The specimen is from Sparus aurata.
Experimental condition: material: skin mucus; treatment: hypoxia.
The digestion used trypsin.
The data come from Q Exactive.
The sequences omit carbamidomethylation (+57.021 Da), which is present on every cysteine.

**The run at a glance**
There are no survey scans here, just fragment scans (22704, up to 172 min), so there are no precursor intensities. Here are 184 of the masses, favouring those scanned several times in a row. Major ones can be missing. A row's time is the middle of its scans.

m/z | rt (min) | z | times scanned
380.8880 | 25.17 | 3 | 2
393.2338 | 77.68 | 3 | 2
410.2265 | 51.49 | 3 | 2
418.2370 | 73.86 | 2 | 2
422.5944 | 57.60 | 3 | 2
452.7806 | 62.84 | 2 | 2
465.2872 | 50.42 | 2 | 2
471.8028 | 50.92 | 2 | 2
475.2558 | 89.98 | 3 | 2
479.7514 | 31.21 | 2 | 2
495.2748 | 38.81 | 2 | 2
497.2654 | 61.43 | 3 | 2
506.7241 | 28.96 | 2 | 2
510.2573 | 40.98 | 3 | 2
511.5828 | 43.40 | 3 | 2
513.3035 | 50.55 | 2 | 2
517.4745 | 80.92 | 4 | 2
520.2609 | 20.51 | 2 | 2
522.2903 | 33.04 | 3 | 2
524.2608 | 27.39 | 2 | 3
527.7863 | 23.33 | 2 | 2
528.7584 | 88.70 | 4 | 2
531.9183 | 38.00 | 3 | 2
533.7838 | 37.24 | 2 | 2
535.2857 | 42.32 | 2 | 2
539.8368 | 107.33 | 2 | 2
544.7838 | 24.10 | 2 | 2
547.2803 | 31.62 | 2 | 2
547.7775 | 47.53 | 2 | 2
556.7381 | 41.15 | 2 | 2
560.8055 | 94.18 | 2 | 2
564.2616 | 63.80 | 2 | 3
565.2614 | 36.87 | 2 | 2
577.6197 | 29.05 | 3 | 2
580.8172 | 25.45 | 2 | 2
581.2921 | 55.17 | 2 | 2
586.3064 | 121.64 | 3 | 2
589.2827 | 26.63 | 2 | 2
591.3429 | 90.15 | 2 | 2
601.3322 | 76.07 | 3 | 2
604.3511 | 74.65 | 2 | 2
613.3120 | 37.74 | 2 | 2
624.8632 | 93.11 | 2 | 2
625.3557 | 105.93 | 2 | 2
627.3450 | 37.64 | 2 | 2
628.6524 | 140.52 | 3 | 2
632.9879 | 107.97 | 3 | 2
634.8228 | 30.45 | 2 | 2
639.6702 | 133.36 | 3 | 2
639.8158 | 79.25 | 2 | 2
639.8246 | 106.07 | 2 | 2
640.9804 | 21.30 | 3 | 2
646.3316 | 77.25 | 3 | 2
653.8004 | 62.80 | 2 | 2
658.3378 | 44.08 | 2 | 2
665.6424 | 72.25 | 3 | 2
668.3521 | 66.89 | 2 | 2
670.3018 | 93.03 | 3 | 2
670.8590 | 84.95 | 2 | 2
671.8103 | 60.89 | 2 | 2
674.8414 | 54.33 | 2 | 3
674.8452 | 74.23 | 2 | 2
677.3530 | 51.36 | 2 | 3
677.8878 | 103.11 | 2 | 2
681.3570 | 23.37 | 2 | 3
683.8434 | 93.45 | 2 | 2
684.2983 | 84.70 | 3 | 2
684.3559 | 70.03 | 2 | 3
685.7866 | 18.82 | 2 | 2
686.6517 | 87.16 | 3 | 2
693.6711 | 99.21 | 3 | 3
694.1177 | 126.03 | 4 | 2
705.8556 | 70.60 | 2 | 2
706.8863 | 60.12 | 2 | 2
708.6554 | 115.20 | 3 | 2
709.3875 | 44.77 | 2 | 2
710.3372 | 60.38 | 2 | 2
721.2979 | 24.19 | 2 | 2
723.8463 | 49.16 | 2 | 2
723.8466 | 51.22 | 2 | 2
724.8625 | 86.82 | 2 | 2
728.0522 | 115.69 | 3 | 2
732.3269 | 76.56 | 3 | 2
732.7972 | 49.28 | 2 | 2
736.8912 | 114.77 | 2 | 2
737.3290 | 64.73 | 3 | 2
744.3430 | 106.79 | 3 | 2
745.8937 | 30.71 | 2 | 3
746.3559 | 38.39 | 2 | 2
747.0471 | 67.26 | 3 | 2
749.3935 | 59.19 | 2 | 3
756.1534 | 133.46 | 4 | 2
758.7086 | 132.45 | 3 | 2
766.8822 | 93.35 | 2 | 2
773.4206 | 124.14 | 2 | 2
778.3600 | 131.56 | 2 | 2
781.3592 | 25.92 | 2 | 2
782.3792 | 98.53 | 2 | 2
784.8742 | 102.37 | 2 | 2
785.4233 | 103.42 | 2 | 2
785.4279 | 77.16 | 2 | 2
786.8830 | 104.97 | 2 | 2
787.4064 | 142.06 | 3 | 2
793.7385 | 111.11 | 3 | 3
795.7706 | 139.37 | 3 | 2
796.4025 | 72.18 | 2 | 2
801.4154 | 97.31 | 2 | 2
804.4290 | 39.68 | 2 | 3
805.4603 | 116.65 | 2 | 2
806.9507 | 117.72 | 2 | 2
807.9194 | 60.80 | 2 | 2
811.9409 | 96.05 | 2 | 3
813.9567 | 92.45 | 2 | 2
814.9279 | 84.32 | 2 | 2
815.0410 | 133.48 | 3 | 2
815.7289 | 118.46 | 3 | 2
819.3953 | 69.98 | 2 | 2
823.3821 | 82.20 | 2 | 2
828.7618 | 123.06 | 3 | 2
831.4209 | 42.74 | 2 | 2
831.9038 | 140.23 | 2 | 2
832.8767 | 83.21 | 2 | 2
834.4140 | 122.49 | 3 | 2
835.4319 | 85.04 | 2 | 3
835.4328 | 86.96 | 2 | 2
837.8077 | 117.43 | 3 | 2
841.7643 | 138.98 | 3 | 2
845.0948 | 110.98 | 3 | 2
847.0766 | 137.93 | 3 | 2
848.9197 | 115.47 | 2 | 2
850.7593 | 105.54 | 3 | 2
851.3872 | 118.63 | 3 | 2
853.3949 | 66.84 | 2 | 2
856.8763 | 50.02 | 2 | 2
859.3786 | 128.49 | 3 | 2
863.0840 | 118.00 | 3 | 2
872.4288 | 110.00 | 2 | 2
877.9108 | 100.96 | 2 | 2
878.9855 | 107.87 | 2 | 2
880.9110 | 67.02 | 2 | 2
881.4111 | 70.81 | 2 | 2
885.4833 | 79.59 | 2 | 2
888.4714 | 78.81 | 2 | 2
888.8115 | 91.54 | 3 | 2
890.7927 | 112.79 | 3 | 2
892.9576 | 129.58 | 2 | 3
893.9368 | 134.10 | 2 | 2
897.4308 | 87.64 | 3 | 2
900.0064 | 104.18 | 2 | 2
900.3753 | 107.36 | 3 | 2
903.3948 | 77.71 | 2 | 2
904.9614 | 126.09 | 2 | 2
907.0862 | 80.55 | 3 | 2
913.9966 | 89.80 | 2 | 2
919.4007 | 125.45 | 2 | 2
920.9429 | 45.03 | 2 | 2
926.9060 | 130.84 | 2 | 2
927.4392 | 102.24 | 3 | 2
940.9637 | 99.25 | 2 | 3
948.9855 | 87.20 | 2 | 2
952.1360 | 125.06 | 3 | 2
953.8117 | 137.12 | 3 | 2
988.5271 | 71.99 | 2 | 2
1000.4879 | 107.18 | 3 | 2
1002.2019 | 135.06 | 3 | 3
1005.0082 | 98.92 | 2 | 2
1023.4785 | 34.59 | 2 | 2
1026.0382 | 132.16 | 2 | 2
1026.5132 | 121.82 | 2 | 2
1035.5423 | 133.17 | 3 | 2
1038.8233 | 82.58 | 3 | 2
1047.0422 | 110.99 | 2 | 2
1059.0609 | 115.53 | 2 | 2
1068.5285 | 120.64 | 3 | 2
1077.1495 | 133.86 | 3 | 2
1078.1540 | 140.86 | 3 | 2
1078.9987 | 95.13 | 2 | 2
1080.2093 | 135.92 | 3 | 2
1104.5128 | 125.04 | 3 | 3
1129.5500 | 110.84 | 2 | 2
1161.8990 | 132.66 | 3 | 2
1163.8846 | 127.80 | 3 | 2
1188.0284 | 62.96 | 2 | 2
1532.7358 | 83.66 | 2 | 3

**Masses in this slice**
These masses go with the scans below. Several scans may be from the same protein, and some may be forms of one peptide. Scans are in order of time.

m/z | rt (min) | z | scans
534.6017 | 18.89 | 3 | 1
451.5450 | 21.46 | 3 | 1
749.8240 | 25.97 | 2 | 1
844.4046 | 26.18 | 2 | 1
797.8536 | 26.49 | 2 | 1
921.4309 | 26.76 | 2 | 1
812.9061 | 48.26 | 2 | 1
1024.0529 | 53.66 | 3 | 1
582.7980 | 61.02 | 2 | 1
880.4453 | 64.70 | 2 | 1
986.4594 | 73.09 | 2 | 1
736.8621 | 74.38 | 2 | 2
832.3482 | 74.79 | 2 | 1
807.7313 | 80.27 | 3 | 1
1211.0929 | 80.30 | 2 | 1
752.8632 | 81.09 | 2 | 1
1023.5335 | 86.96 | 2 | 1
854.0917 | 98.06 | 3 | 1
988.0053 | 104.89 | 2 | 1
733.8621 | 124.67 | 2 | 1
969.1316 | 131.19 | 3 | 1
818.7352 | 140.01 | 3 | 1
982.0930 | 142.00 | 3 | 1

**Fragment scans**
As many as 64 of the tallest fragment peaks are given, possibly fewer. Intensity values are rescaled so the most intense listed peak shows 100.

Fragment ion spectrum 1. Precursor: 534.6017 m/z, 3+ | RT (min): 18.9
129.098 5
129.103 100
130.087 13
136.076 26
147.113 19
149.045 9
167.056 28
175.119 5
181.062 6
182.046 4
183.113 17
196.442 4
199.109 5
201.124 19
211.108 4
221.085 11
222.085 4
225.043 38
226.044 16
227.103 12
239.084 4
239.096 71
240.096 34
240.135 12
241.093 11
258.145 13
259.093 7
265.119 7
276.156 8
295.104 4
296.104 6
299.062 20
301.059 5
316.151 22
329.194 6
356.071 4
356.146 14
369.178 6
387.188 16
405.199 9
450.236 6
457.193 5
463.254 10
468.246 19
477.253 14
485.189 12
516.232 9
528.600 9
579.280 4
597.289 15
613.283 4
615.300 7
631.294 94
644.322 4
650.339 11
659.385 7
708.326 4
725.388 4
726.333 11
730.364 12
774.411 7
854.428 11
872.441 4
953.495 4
First choice: EVKEEEKVPEEEK, 99%
Matched peaks: 147.113: y1 | 276.156: y2 | 405.199: y3 | 631.294: y5 | 316.151: y5++ | 730.364: y6 | 615.300: b5 | 872.441: b7 | 129.103: y1-H2O | 130.087: y1-NH3 | 258.145: y2-H2O | 387.188: y3-H2O | 516.232: y4-H2O | 613.283: y5-H2O | 211.108: b2-H2O | 468.246: b4-H2O | 597.289: b5-H2O | 726.333: b6-H2O | 854.428: b7-H2O | 953.495: b8-H2O | 477.253: b8-H2O++ | 201.124: a2 | 528.600: precursor-H2O+++ | 356.146: internal PEE | 485.189: internal PEEE

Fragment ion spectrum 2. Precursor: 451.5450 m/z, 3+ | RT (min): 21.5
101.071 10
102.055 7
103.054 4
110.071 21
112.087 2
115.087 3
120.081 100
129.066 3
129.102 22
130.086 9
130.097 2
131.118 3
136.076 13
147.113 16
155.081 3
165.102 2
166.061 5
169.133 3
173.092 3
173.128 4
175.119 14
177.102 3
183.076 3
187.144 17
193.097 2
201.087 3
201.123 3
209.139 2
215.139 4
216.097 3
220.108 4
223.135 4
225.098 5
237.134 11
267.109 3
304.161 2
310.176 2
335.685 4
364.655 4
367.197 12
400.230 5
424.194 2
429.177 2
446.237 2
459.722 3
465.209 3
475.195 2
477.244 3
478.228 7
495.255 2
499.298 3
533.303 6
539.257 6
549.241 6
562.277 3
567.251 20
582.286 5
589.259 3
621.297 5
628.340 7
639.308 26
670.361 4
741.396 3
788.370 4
First choice: VHSEGGFGSQGYK, 99%
Matched peaks: 147.113: y1 | 310.176: y2 | 367.197: y3 | 495.255: y4 | 582.286: y5 | 639.308: y6 | 237.134: b2 | 567.251: b6 | 129.102: y1-H2O | 130.086: y1-NH3 | 477.244: y4-H2O | 478.228: y4-NH3 | 621.297: y6-H2O | 549.241: b6-H2O | 209.139: a2 | 539.257: a6 | 216.097: internal SQ | 225.098: internal HS | 101.071: imm(Q) | 102.055: imm(E) | 110.071: imm(H) | 120.081: imm(F) | 136.076: imm(Y)

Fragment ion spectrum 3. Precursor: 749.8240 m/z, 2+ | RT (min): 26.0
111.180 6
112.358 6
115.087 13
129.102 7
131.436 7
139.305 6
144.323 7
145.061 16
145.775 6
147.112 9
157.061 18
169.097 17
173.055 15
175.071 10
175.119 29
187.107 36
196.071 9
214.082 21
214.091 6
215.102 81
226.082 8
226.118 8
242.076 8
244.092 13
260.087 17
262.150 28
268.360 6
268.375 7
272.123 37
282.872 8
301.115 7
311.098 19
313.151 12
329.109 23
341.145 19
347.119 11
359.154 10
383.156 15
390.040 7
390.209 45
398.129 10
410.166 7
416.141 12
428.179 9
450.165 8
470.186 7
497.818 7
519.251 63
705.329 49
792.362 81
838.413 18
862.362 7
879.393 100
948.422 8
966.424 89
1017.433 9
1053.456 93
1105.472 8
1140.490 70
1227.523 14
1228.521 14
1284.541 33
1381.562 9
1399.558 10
First choice: VDGSSSSSSWEQSR, 99%
Matched peaks: 175.119: y1 | 262.150: y2 | 390.209: y3 | 519.251: y4 | 705.329: y5 | 792.362: y6 | 879.393: y7 | 966.424: y8 | 1053.456: y9 | 1140.490: y10 | 1227.523: y11 | 1284.541: y12 | 1399.558: y13 | 215.102: b2 | 272.123: b3 | 359.154: b4 | 862.362: y7-NH3 | 948.422: y8-H2O | 1381.562: y13-H2O | 341.145: b4-H2O | 428.179: b5-H2O | 187.107: a2 | 145.061: internal GS | 157.061: internal SS-H2O | 173.055: internal DG | 175.071: internal SS | 242.076: internal DGS-H2O | 260.087: internal DGS | 347.119: internal DGSS | 1228.521: y11 iso1

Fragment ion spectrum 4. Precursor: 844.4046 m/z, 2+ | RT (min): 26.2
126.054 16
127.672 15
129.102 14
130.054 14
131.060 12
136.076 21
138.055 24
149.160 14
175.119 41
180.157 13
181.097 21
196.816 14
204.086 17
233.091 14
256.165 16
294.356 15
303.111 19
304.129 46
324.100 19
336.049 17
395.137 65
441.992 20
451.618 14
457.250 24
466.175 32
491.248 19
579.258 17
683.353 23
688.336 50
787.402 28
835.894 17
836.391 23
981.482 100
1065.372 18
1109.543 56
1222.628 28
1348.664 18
First choice: YCAALQHGVGSSPGQR, 99%
Matched peaks: 175.119: y1 | 457.250: y4 | 688.336: y7 | 787.402: y8 | 981.482: y10 | 491.248: y10++ | 1109.543: y11 | 1222.628: y12 | 324.100: b2 | 395.137: b3 | 466.175: b4 | 579.258: b5 | 835.894: precursor-NH3++ | 256.165: internal AAL | 303.111: internal CAA | 136.076: imm(Y) | 836.391: precursor-NH3++ iso1

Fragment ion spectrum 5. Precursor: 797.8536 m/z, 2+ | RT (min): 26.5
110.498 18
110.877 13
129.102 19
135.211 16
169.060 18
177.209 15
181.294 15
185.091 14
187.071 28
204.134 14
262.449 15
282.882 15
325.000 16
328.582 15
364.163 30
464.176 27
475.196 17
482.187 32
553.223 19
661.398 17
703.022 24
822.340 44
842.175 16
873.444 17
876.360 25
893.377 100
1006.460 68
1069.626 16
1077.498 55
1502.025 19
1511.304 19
First choice: EGETTALANDTQCGK, 99%
Matched peaks: 204.134: y2 | 364.163: y3 | 822.340: y7 | 893.377: y8 | 1006.460: y9 | 1077.498: y10 | 187.071: b2 | 129.102: y1-H2O | 475.196: y4-NH3 | 169.060: b2-H2O

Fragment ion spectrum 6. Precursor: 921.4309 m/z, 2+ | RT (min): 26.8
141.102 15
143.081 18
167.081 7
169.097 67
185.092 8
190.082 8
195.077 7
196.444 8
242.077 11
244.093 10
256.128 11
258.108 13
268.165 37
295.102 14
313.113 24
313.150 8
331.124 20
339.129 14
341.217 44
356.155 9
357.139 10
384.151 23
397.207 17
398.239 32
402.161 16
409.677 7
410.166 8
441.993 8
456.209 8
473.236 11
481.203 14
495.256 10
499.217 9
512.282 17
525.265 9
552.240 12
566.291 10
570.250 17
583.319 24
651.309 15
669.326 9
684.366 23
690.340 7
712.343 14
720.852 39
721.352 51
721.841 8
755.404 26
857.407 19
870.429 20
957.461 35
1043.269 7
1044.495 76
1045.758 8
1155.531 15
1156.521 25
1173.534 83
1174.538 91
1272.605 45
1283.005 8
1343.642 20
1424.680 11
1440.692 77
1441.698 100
First choice: AAN[Deamidated]GSPAVESSDATANGPPK, 98%
Matched peaks: 341.217: y3 | 398.239: y4 | 512.282: y5 | 583.319: y6 | 684.366: y7 | 755.404: y8 | 870.429: y9 | 957.461: y10 | 1044.495: y11 | 1173.534: y12 | 1272.605: y13 | 1343.642: y14 | 1440.692: y15 | 720.852: y15++ | 143.081: b2 | 258.108: b3 | 402.161: b5 | 499.217: b6 | 570.250: b7 | 495.256: y5-NH3 | 566.291: y6-NH3 | 1155.531: y12-H2O | 712.343: y15-NH3++ | 384.151: b5-H2O | 481.203: b6-H2O | 552.240: b7-H2O | 651.309: b8-H2O | 141.102: internal PA-CO | 167.081: internal SP-H2O | 169.097: internal PA | 185.092: internal SP | 244.093: internal AN[Deamidated]G | 256.128: internal SPA | 268.165: internal PAV | 313.150: internal GSPA | 331.124: internal AN[Deamidated]GS | 357.139: internal N[Deamidated]GSP | 397.207: internal PAVE | 721.352: y15++ iso1 | 1174.538: y12 iso1 | 1441.698: y15 iso1

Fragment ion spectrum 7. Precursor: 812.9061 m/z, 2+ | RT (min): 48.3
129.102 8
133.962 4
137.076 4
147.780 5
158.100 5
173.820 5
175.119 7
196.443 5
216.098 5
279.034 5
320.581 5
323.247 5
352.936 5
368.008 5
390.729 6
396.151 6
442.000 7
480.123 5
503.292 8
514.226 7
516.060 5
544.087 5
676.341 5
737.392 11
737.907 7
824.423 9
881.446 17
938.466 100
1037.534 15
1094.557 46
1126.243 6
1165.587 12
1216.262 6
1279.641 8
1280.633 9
First choice: RSTGGAGVGGSSFSIQR at M+1, 90%
Matched peaks: 175.119: y1 | 503.292: y4 | 737.392: y6 | 824.423: y7 | 881.446: y8 | 938.466: y9 | 1037.534: y10 | 1094.557: y11 | 1165.587: y12 | 1279.641: y14 | 216.098: internal TGG

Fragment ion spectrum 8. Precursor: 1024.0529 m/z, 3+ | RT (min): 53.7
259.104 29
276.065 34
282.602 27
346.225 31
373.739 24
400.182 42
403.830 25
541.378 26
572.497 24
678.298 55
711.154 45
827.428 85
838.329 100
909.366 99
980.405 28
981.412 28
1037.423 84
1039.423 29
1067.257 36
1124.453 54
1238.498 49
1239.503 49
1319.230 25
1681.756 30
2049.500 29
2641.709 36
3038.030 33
First choice: INDGICDCCDTTDEYNSGAACQNTCR, 90%
Matched peaks: 678.298: y5 | 838.329: y6 | 909.366: y7 | 980.405: y8 | 1037.423: y9 | 1124.453: y10 | 1238.498: y11 | 400.182: b4 | 259.104: internal NSG | 276.065: internal CD | 981.412: y8 iso1 | 1239.503: y11 iso1

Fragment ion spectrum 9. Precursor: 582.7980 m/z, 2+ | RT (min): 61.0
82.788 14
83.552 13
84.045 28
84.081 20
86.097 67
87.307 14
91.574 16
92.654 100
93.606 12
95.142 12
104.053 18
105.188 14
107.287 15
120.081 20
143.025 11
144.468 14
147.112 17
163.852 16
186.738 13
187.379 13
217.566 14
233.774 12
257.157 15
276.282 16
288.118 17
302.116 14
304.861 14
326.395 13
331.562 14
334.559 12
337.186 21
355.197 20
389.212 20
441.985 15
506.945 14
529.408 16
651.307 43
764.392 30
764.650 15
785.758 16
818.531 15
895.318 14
First choice: EGTLLFDGNAK, 99%
Matched peaks: 147.112: y1 | 389.212: y4 | 651.307: y6 | 764.392: y7 | 288.118: b3 | 84.045: imm(E-H2O) | 84.081: imm(K-NH3) | 86.097: imm(L/I) | 120.081: imm(F)

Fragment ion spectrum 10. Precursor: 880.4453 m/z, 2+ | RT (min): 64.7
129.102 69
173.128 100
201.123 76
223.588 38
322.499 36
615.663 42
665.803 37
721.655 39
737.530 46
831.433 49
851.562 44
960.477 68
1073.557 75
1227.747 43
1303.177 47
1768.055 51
First choice: TVVDGTNLELQEANTR, 90%
Matched peaks: 831.433: y7 | 960.477: y8 | 1073.557: y9 | 201.123: b2 | 173.128: a2

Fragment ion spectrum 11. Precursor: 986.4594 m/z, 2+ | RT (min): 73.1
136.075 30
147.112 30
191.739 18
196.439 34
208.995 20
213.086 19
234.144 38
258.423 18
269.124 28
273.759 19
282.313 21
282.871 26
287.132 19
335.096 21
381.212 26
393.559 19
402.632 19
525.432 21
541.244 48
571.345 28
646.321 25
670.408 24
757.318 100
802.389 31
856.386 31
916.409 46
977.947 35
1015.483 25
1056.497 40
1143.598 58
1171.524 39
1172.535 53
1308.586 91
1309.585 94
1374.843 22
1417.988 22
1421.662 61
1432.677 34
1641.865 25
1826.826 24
First choice: none found

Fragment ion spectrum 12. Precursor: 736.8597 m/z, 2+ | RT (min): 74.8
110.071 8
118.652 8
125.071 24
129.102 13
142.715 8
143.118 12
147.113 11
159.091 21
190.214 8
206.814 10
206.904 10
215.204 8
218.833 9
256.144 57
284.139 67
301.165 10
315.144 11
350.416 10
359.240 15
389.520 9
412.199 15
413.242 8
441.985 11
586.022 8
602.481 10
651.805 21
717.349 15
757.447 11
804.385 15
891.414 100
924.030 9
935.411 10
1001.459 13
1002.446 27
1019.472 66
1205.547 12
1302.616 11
First choice: GLPWQSSDQDIAR, 99%
Matched peaks: 359.240: y3 | 717.349: y6 | 804.385: y7 | 891.414: y8 | 1019.472: y9 | 1205.547: y10 | 1302.616: y11 | 651.805: y11++ | 1001.459: y9-H2O | 1002.446: y9-NH3 | 143.118: a2 | 256.144: internal PW-CO | 284.139: internal PW | 315.144: internal WQ | 412.199: internal PWQ | 159.091: imm(W)

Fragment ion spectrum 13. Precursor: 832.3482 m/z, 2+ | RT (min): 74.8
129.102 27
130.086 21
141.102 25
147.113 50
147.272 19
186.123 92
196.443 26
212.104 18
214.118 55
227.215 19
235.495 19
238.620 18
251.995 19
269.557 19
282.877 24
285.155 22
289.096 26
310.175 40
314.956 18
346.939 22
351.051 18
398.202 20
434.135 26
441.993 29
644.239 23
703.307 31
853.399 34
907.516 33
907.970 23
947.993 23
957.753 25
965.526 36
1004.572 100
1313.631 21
First choice: NVAECCQVMFDYK, 90%
Matched peaks: 147.113: y1 | 310.175: y2 | 703.307: y5 | 214.118: b2 | 285.155: b3 | 129.102: y1-H2O | 130.086: y1-NH3 | 186.123: a2

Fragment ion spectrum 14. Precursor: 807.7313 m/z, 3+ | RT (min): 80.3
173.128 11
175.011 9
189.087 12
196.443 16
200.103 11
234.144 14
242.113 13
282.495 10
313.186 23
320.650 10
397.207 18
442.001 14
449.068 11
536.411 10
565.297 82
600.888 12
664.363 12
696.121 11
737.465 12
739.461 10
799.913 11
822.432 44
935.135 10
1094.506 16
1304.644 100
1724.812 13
First choice: TSAGSQSSFLGSSTTTVGTVPAYSK, 90%
Matched peaks: 234.144: y2 | 397.207: y3 | 565.297: y5 | 664.363: y6 | 822.432: y8 | 189.087: b2 | 242.113: b3-H2O

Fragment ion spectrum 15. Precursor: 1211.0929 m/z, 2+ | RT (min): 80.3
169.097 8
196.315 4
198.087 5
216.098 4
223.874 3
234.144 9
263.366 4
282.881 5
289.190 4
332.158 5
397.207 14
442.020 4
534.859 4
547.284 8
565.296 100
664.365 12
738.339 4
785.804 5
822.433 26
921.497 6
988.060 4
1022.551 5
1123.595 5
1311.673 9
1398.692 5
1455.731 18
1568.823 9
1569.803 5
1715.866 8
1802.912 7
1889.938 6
The same neutral mass as scan 14, at another charge and at about the same time. Shared peaks include scan 14's y2, y3, y5, y6 and y8.
First choice: TSAGSQSSFLGSSTTTVGTVPAYSK, 99%
Matched peaks: 234.144: y2 | 397.207: y3 | 565.296: y5 | 664.365: y6 | 822.433: y8 | 921.497: y9 | 1022.551: y10 | 1123.595: y11 | 1311.673: y13 | 1455.731: y15 | 1568.823: y16 | 1715.866: y17 | 1802.912: y18 | 1889.938: y19 | 547.284: y5-H2O | 169.097: internal PA | 198.087: internal SQ-H2O | 216.098: internal SQ | 332.158: internal PAY

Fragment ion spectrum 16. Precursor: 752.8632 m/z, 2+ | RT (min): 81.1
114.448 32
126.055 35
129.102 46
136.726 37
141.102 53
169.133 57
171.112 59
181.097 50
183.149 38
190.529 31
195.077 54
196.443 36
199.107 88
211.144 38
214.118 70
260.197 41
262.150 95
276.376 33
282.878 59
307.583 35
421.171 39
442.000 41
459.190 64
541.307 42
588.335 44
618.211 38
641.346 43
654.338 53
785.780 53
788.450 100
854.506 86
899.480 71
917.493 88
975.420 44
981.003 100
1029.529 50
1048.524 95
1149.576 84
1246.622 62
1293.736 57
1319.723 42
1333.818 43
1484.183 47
First choice: EEPTMESLQAEIK, 99%
Matched peaks: 260.197: y2 | 588.335: y5 | 788.450: y7 | 917.493: y8 | 1048.524: y9 | 1149.576: y10 | 1246.622: y11 | 129.102: y1-H2O | 899.480: y8-H2O | 459.190: internal EPTM

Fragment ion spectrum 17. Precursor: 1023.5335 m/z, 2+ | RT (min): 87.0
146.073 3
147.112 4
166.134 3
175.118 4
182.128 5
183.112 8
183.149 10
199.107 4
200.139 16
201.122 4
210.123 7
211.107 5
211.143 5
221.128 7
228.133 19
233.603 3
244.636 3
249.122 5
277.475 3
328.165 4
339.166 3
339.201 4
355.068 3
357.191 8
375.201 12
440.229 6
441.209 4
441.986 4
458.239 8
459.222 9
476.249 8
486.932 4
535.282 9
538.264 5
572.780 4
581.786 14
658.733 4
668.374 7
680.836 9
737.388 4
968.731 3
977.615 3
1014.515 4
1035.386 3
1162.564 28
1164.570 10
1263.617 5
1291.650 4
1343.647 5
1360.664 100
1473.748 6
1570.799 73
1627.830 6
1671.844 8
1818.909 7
First choice: QVFTPLPTPSVNTESSVSR, 99%
Matched peaks: 175.118: y1 | 535.282: y5 | 1162.564: y11 | 581.786: y11++ | 1263.617: y12 | 1360.664: y13 | 680.836: y13++ | 1473.748: y14 | 1570.799: y15 | 1671.844: y16 | 1818.909: y17 | 228.133: b2 | 375.201: b3 | 476.249: b4 | 572.780: y11-H2O++ | 1343.647: y13-NH3 | 210.123: b2-H2O | 211.107: b2-NH3 | 357.191: b3-H2O | 458.239: b4-H2O | 459.222: b4-NH3 | 668.374: b6-H2O | 200.139: a2 | 1014.515: precursor-H2O++ | 183.149: internal PL-CO | 199.107: internal TP | 211.143: internal PL | 221.128: internal FT-CO | 249.122: internal FT

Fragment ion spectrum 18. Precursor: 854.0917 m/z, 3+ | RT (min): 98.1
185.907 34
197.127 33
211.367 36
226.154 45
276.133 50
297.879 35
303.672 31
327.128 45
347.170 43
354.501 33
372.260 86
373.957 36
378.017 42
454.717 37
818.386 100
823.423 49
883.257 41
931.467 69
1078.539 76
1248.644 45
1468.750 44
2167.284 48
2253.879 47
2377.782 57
First choice: VPEAQLGQPNDYGLFLSDEDPKK, 90%
Matched peaks: 372.260: y3 | 818.386: y7 | 931.467: y8 | 1078.539: y9 | 1248.644: y11 | 197.127: b2 | 823.423: b8 | 327.128: internal PND

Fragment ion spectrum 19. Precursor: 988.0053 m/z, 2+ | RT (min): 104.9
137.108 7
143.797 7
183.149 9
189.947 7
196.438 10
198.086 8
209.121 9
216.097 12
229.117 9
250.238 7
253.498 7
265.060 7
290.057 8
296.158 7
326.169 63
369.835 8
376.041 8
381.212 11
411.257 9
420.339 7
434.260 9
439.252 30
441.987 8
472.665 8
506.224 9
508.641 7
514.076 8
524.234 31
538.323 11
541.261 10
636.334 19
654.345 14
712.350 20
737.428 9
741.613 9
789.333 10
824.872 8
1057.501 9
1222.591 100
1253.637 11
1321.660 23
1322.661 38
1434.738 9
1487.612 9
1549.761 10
First choice: QSPIDIVPNEAVYDSSLK, 90%
Matched peaks: 434.260: y4 | 712.350: y6 | 1222.591: y11 | 1321.660: y12 | 1434.738: y13 | 1549.761: y14 | 216.097: b2 | 541.261: b5 | 654.345: b6 | 198.086: b2-H2O | 524.234: b5-NH3 | 636.334: b6-H2O | 229.117: internal ID | 326.169: internal PID | 439.252: internal PIDI | 538.323: internal PIDIV | 1322.661: y12 iso1

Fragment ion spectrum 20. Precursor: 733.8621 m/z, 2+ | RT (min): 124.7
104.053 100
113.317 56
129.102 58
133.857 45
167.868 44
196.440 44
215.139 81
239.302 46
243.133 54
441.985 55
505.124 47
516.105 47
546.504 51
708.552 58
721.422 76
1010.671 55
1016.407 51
First choice: ELMENELSNFLK, 60%
Matched peaks: 721.422: y6 | 243.133: b2 | 129.102: y1-H2O | 215.139: a2 | 104.053: imm(M)

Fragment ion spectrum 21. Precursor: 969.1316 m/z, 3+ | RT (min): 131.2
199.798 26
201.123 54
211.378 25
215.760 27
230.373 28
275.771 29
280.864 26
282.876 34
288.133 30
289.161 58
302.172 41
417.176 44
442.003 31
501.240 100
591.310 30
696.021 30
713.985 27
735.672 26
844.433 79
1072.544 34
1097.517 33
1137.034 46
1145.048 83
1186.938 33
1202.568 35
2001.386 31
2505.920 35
First choice: SLTWEPPLPADLHCTDVEPFVPDNR, 90%
Matched peaks: 289.161: y2 | 501.240: y4 | 844.433: y7 | 1072.544: y9 | 1145.048: y20++ | 201.123: b2 | 302.172: b3 | 288.133: internal TW | 417.176: internal TWE | 591.310: internal PPLPAD

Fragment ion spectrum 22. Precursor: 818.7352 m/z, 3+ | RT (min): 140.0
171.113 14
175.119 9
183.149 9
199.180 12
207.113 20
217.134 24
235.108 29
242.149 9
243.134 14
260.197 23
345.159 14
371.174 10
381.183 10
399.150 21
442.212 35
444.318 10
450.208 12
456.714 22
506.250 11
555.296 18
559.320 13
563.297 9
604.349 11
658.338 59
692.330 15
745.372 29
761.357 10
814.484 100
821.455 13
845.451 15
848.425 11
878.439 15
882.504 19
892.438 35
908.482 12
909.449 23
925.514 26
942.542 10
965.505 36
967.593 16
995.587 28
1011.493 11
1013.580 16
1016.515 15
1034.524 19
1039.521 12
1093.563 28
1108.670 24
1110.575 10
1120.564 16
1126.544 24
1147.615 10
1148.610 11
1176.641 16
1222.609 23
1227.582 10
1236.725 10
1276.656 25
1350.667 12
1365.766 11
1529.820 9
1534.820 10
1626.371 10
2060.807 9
First choice: GLPFTATHEQVFSFFSPGEDLK, 90%
Matched peaks: 260.197: y2 | 658.338: y6 | 745.372: y7 | 892.438: y8 | 1039.521: y9 | 1126.544: y10 | 171.113: b2 | 1011.493: y18-H2O++

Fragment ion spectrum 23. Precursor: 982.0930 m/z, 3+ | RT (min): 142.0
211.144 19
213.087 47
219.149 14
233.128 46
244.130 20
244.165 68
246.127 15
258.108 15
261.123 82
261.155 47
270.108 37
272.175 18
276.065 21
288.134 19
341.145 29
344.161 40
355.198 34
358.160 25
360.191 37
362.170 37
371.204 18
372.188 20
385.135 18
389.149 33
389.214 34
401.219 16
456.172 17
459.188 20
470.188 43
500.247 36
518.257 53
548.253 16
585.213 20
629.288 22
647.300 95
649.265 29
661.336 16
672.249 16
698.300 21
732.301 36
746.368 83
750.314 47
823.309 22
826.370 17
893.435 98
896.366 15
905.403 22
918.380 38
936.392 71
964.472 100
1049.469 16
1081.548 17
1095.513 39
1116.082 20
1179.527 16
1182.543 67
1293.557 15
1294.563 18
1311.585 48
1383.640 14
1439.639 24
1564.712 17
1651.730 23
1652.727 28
First choice: ICDPYTWLEDPDGAESMAFVEEQNK, 99%
Matched peaks: 261.155: y2 | 389.214: y3 | 518.257: y4 | 647.300: y5 | 746.368: y6 | 893.435: y7 | 964.472: y8 | 1095.513: y9 | 1182.543: y10 | 1311.585: y11 | 1439.639: y13 | 1651.730: y15 | 826.370: y15++ | 389.149: b3 | 649.265: b5 | 750.314: b6 | 936.392: b7 | 1049.469: b8 | 244.130: y2-NH3 | 371.204: y3-H2O | 372.188: y3-NH3 | 500.247: y4-H2O | 629.288: y5-H2O | 1294.563: y11-NH3 | 732.301: b6-H2O | 918.380: b7-H2O | 246.127: a2 | 213.087: internal DP | 233.128: internal PY-CO | 258.108: internal EQ | 261.123: internal PY | 270.108: internal PDG | 276.065: internal CD | 288.134: internal TW | 341.145: internal PDGA | 344.161: internal PYT-H2O | 358.160: internal LED | 362.170: internal PYT | 385.135: internal DPDG | 401.219: internal TWL | 470.188: internal PDGAE | 548.253: internal PYTW | 661.336: internal PYTWL | 1652.727: y15 iso1

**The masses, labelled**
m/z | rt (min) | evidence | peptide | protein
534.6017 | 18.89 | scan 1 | EVKEEEKVPEEEK | HDAC1
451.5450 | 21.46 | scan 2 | VHSEGGFGSQGYK | FARSA
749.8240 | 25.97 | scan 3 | VDGSSSSSSWEQSR | a variant or close relative of Ig-like domain-containing protein (A0A671TI55)
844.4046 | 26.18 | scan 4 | YCAALQHGVGSSPGQR | Prolyl endopeptidase (A0A671VWZ2)
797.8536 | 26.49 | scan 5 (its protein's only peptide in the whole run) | EGETTALANDTQCGK | CRTAC-2 (rests on one peptide)
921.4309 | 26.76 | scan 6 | AAN[Deamidated]GSPAVESSDATANGPPK | VARS1
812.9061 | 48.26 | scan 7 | RSTGGAGVGGSSFSIQR at M+1 | Keratin 4 (A0A671XAX9) (or a close relative)
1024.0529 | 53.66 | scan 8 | INDGICDCCDTTDEYNSGAACQNTCR | PRKCSH
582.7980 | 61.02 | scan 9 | EGTLLFDGNAK | SSB
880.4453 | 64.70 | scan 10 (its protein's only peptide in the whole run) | TVVDGTNLELQEANTR | cgnb (rests on one peptide)
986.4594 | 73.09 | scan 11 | unknown | -
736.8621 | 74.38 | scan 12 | GLPWQSSDQDIAR | ESRP1
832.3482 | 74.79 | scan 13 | NVAECCQVMFDYK | sh3d21
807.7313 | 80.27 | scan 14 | TSAGSQSSFLGSSTTTVGTVPAYSK | Desmoglein-2-like (A0A671UTH7)
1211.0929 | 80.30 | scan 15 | TSAGSQSSFLGSSTTTVGTVPAYSK | Desmoglein-2-like (A0A671UTH7)
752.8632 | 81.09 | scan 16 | EEPTMESLQAEIK | sh3d21
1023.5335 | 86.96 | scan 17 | QVFTPLPTPSVNTESSVSR | a variant or close relative of Desmoglein-2-like (A0A671UTH7)
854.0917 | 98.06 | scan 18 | VPEAQLGQPNDYGLFLSDEDPKK | TLN1
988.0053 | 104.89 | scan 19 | QSPIDIVPNEAVYDSSLK | cahz
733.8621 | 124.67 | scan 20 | ELMENELSNFLK (uncertain) | S100 calcium binding protein A10a (A0A671UNN3), if the peptide is right
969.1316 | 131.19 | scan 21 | SLTWEPPLPADLHCTDVEPFVPDNR | Complement component 6, duplicate 2 (A0A671WTN8)
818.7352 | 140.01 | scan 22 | GLPFTATHEQVFSFFSPGEDLK | ESRP1
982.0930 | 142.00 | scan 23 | ICDPYTWLEDPDGAESMAFVEEQNK | Prolyl endopeptidase (A0A671VWZ2)

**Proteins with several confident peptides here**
- Scans 4 and 23: 2 peptides of Prolyl endopeptidase (LOC115579481, A0A671VWZ2). These scans cover residues 24-48 and 652-667 of its 710 residues.
- Scans 12 and 22: 2 peptides of Epithelial splicing regulatory protein 1 (ESRP1, A0A671UHN3). These scans cover residues 257-269 and 358-379 of its 743 residues.
- Scans 13 and 16: 2 peptides of SH3 domain containing 21 (sh3d21, A0A671XET6). These scans cover residues 174-186 and 437-449 of its 494 residues.
- Scans 14, 15 and 17: 2 peptides of Desmoglein-2-like (LOC115592030, A0A671UTH7) or of its close relatives.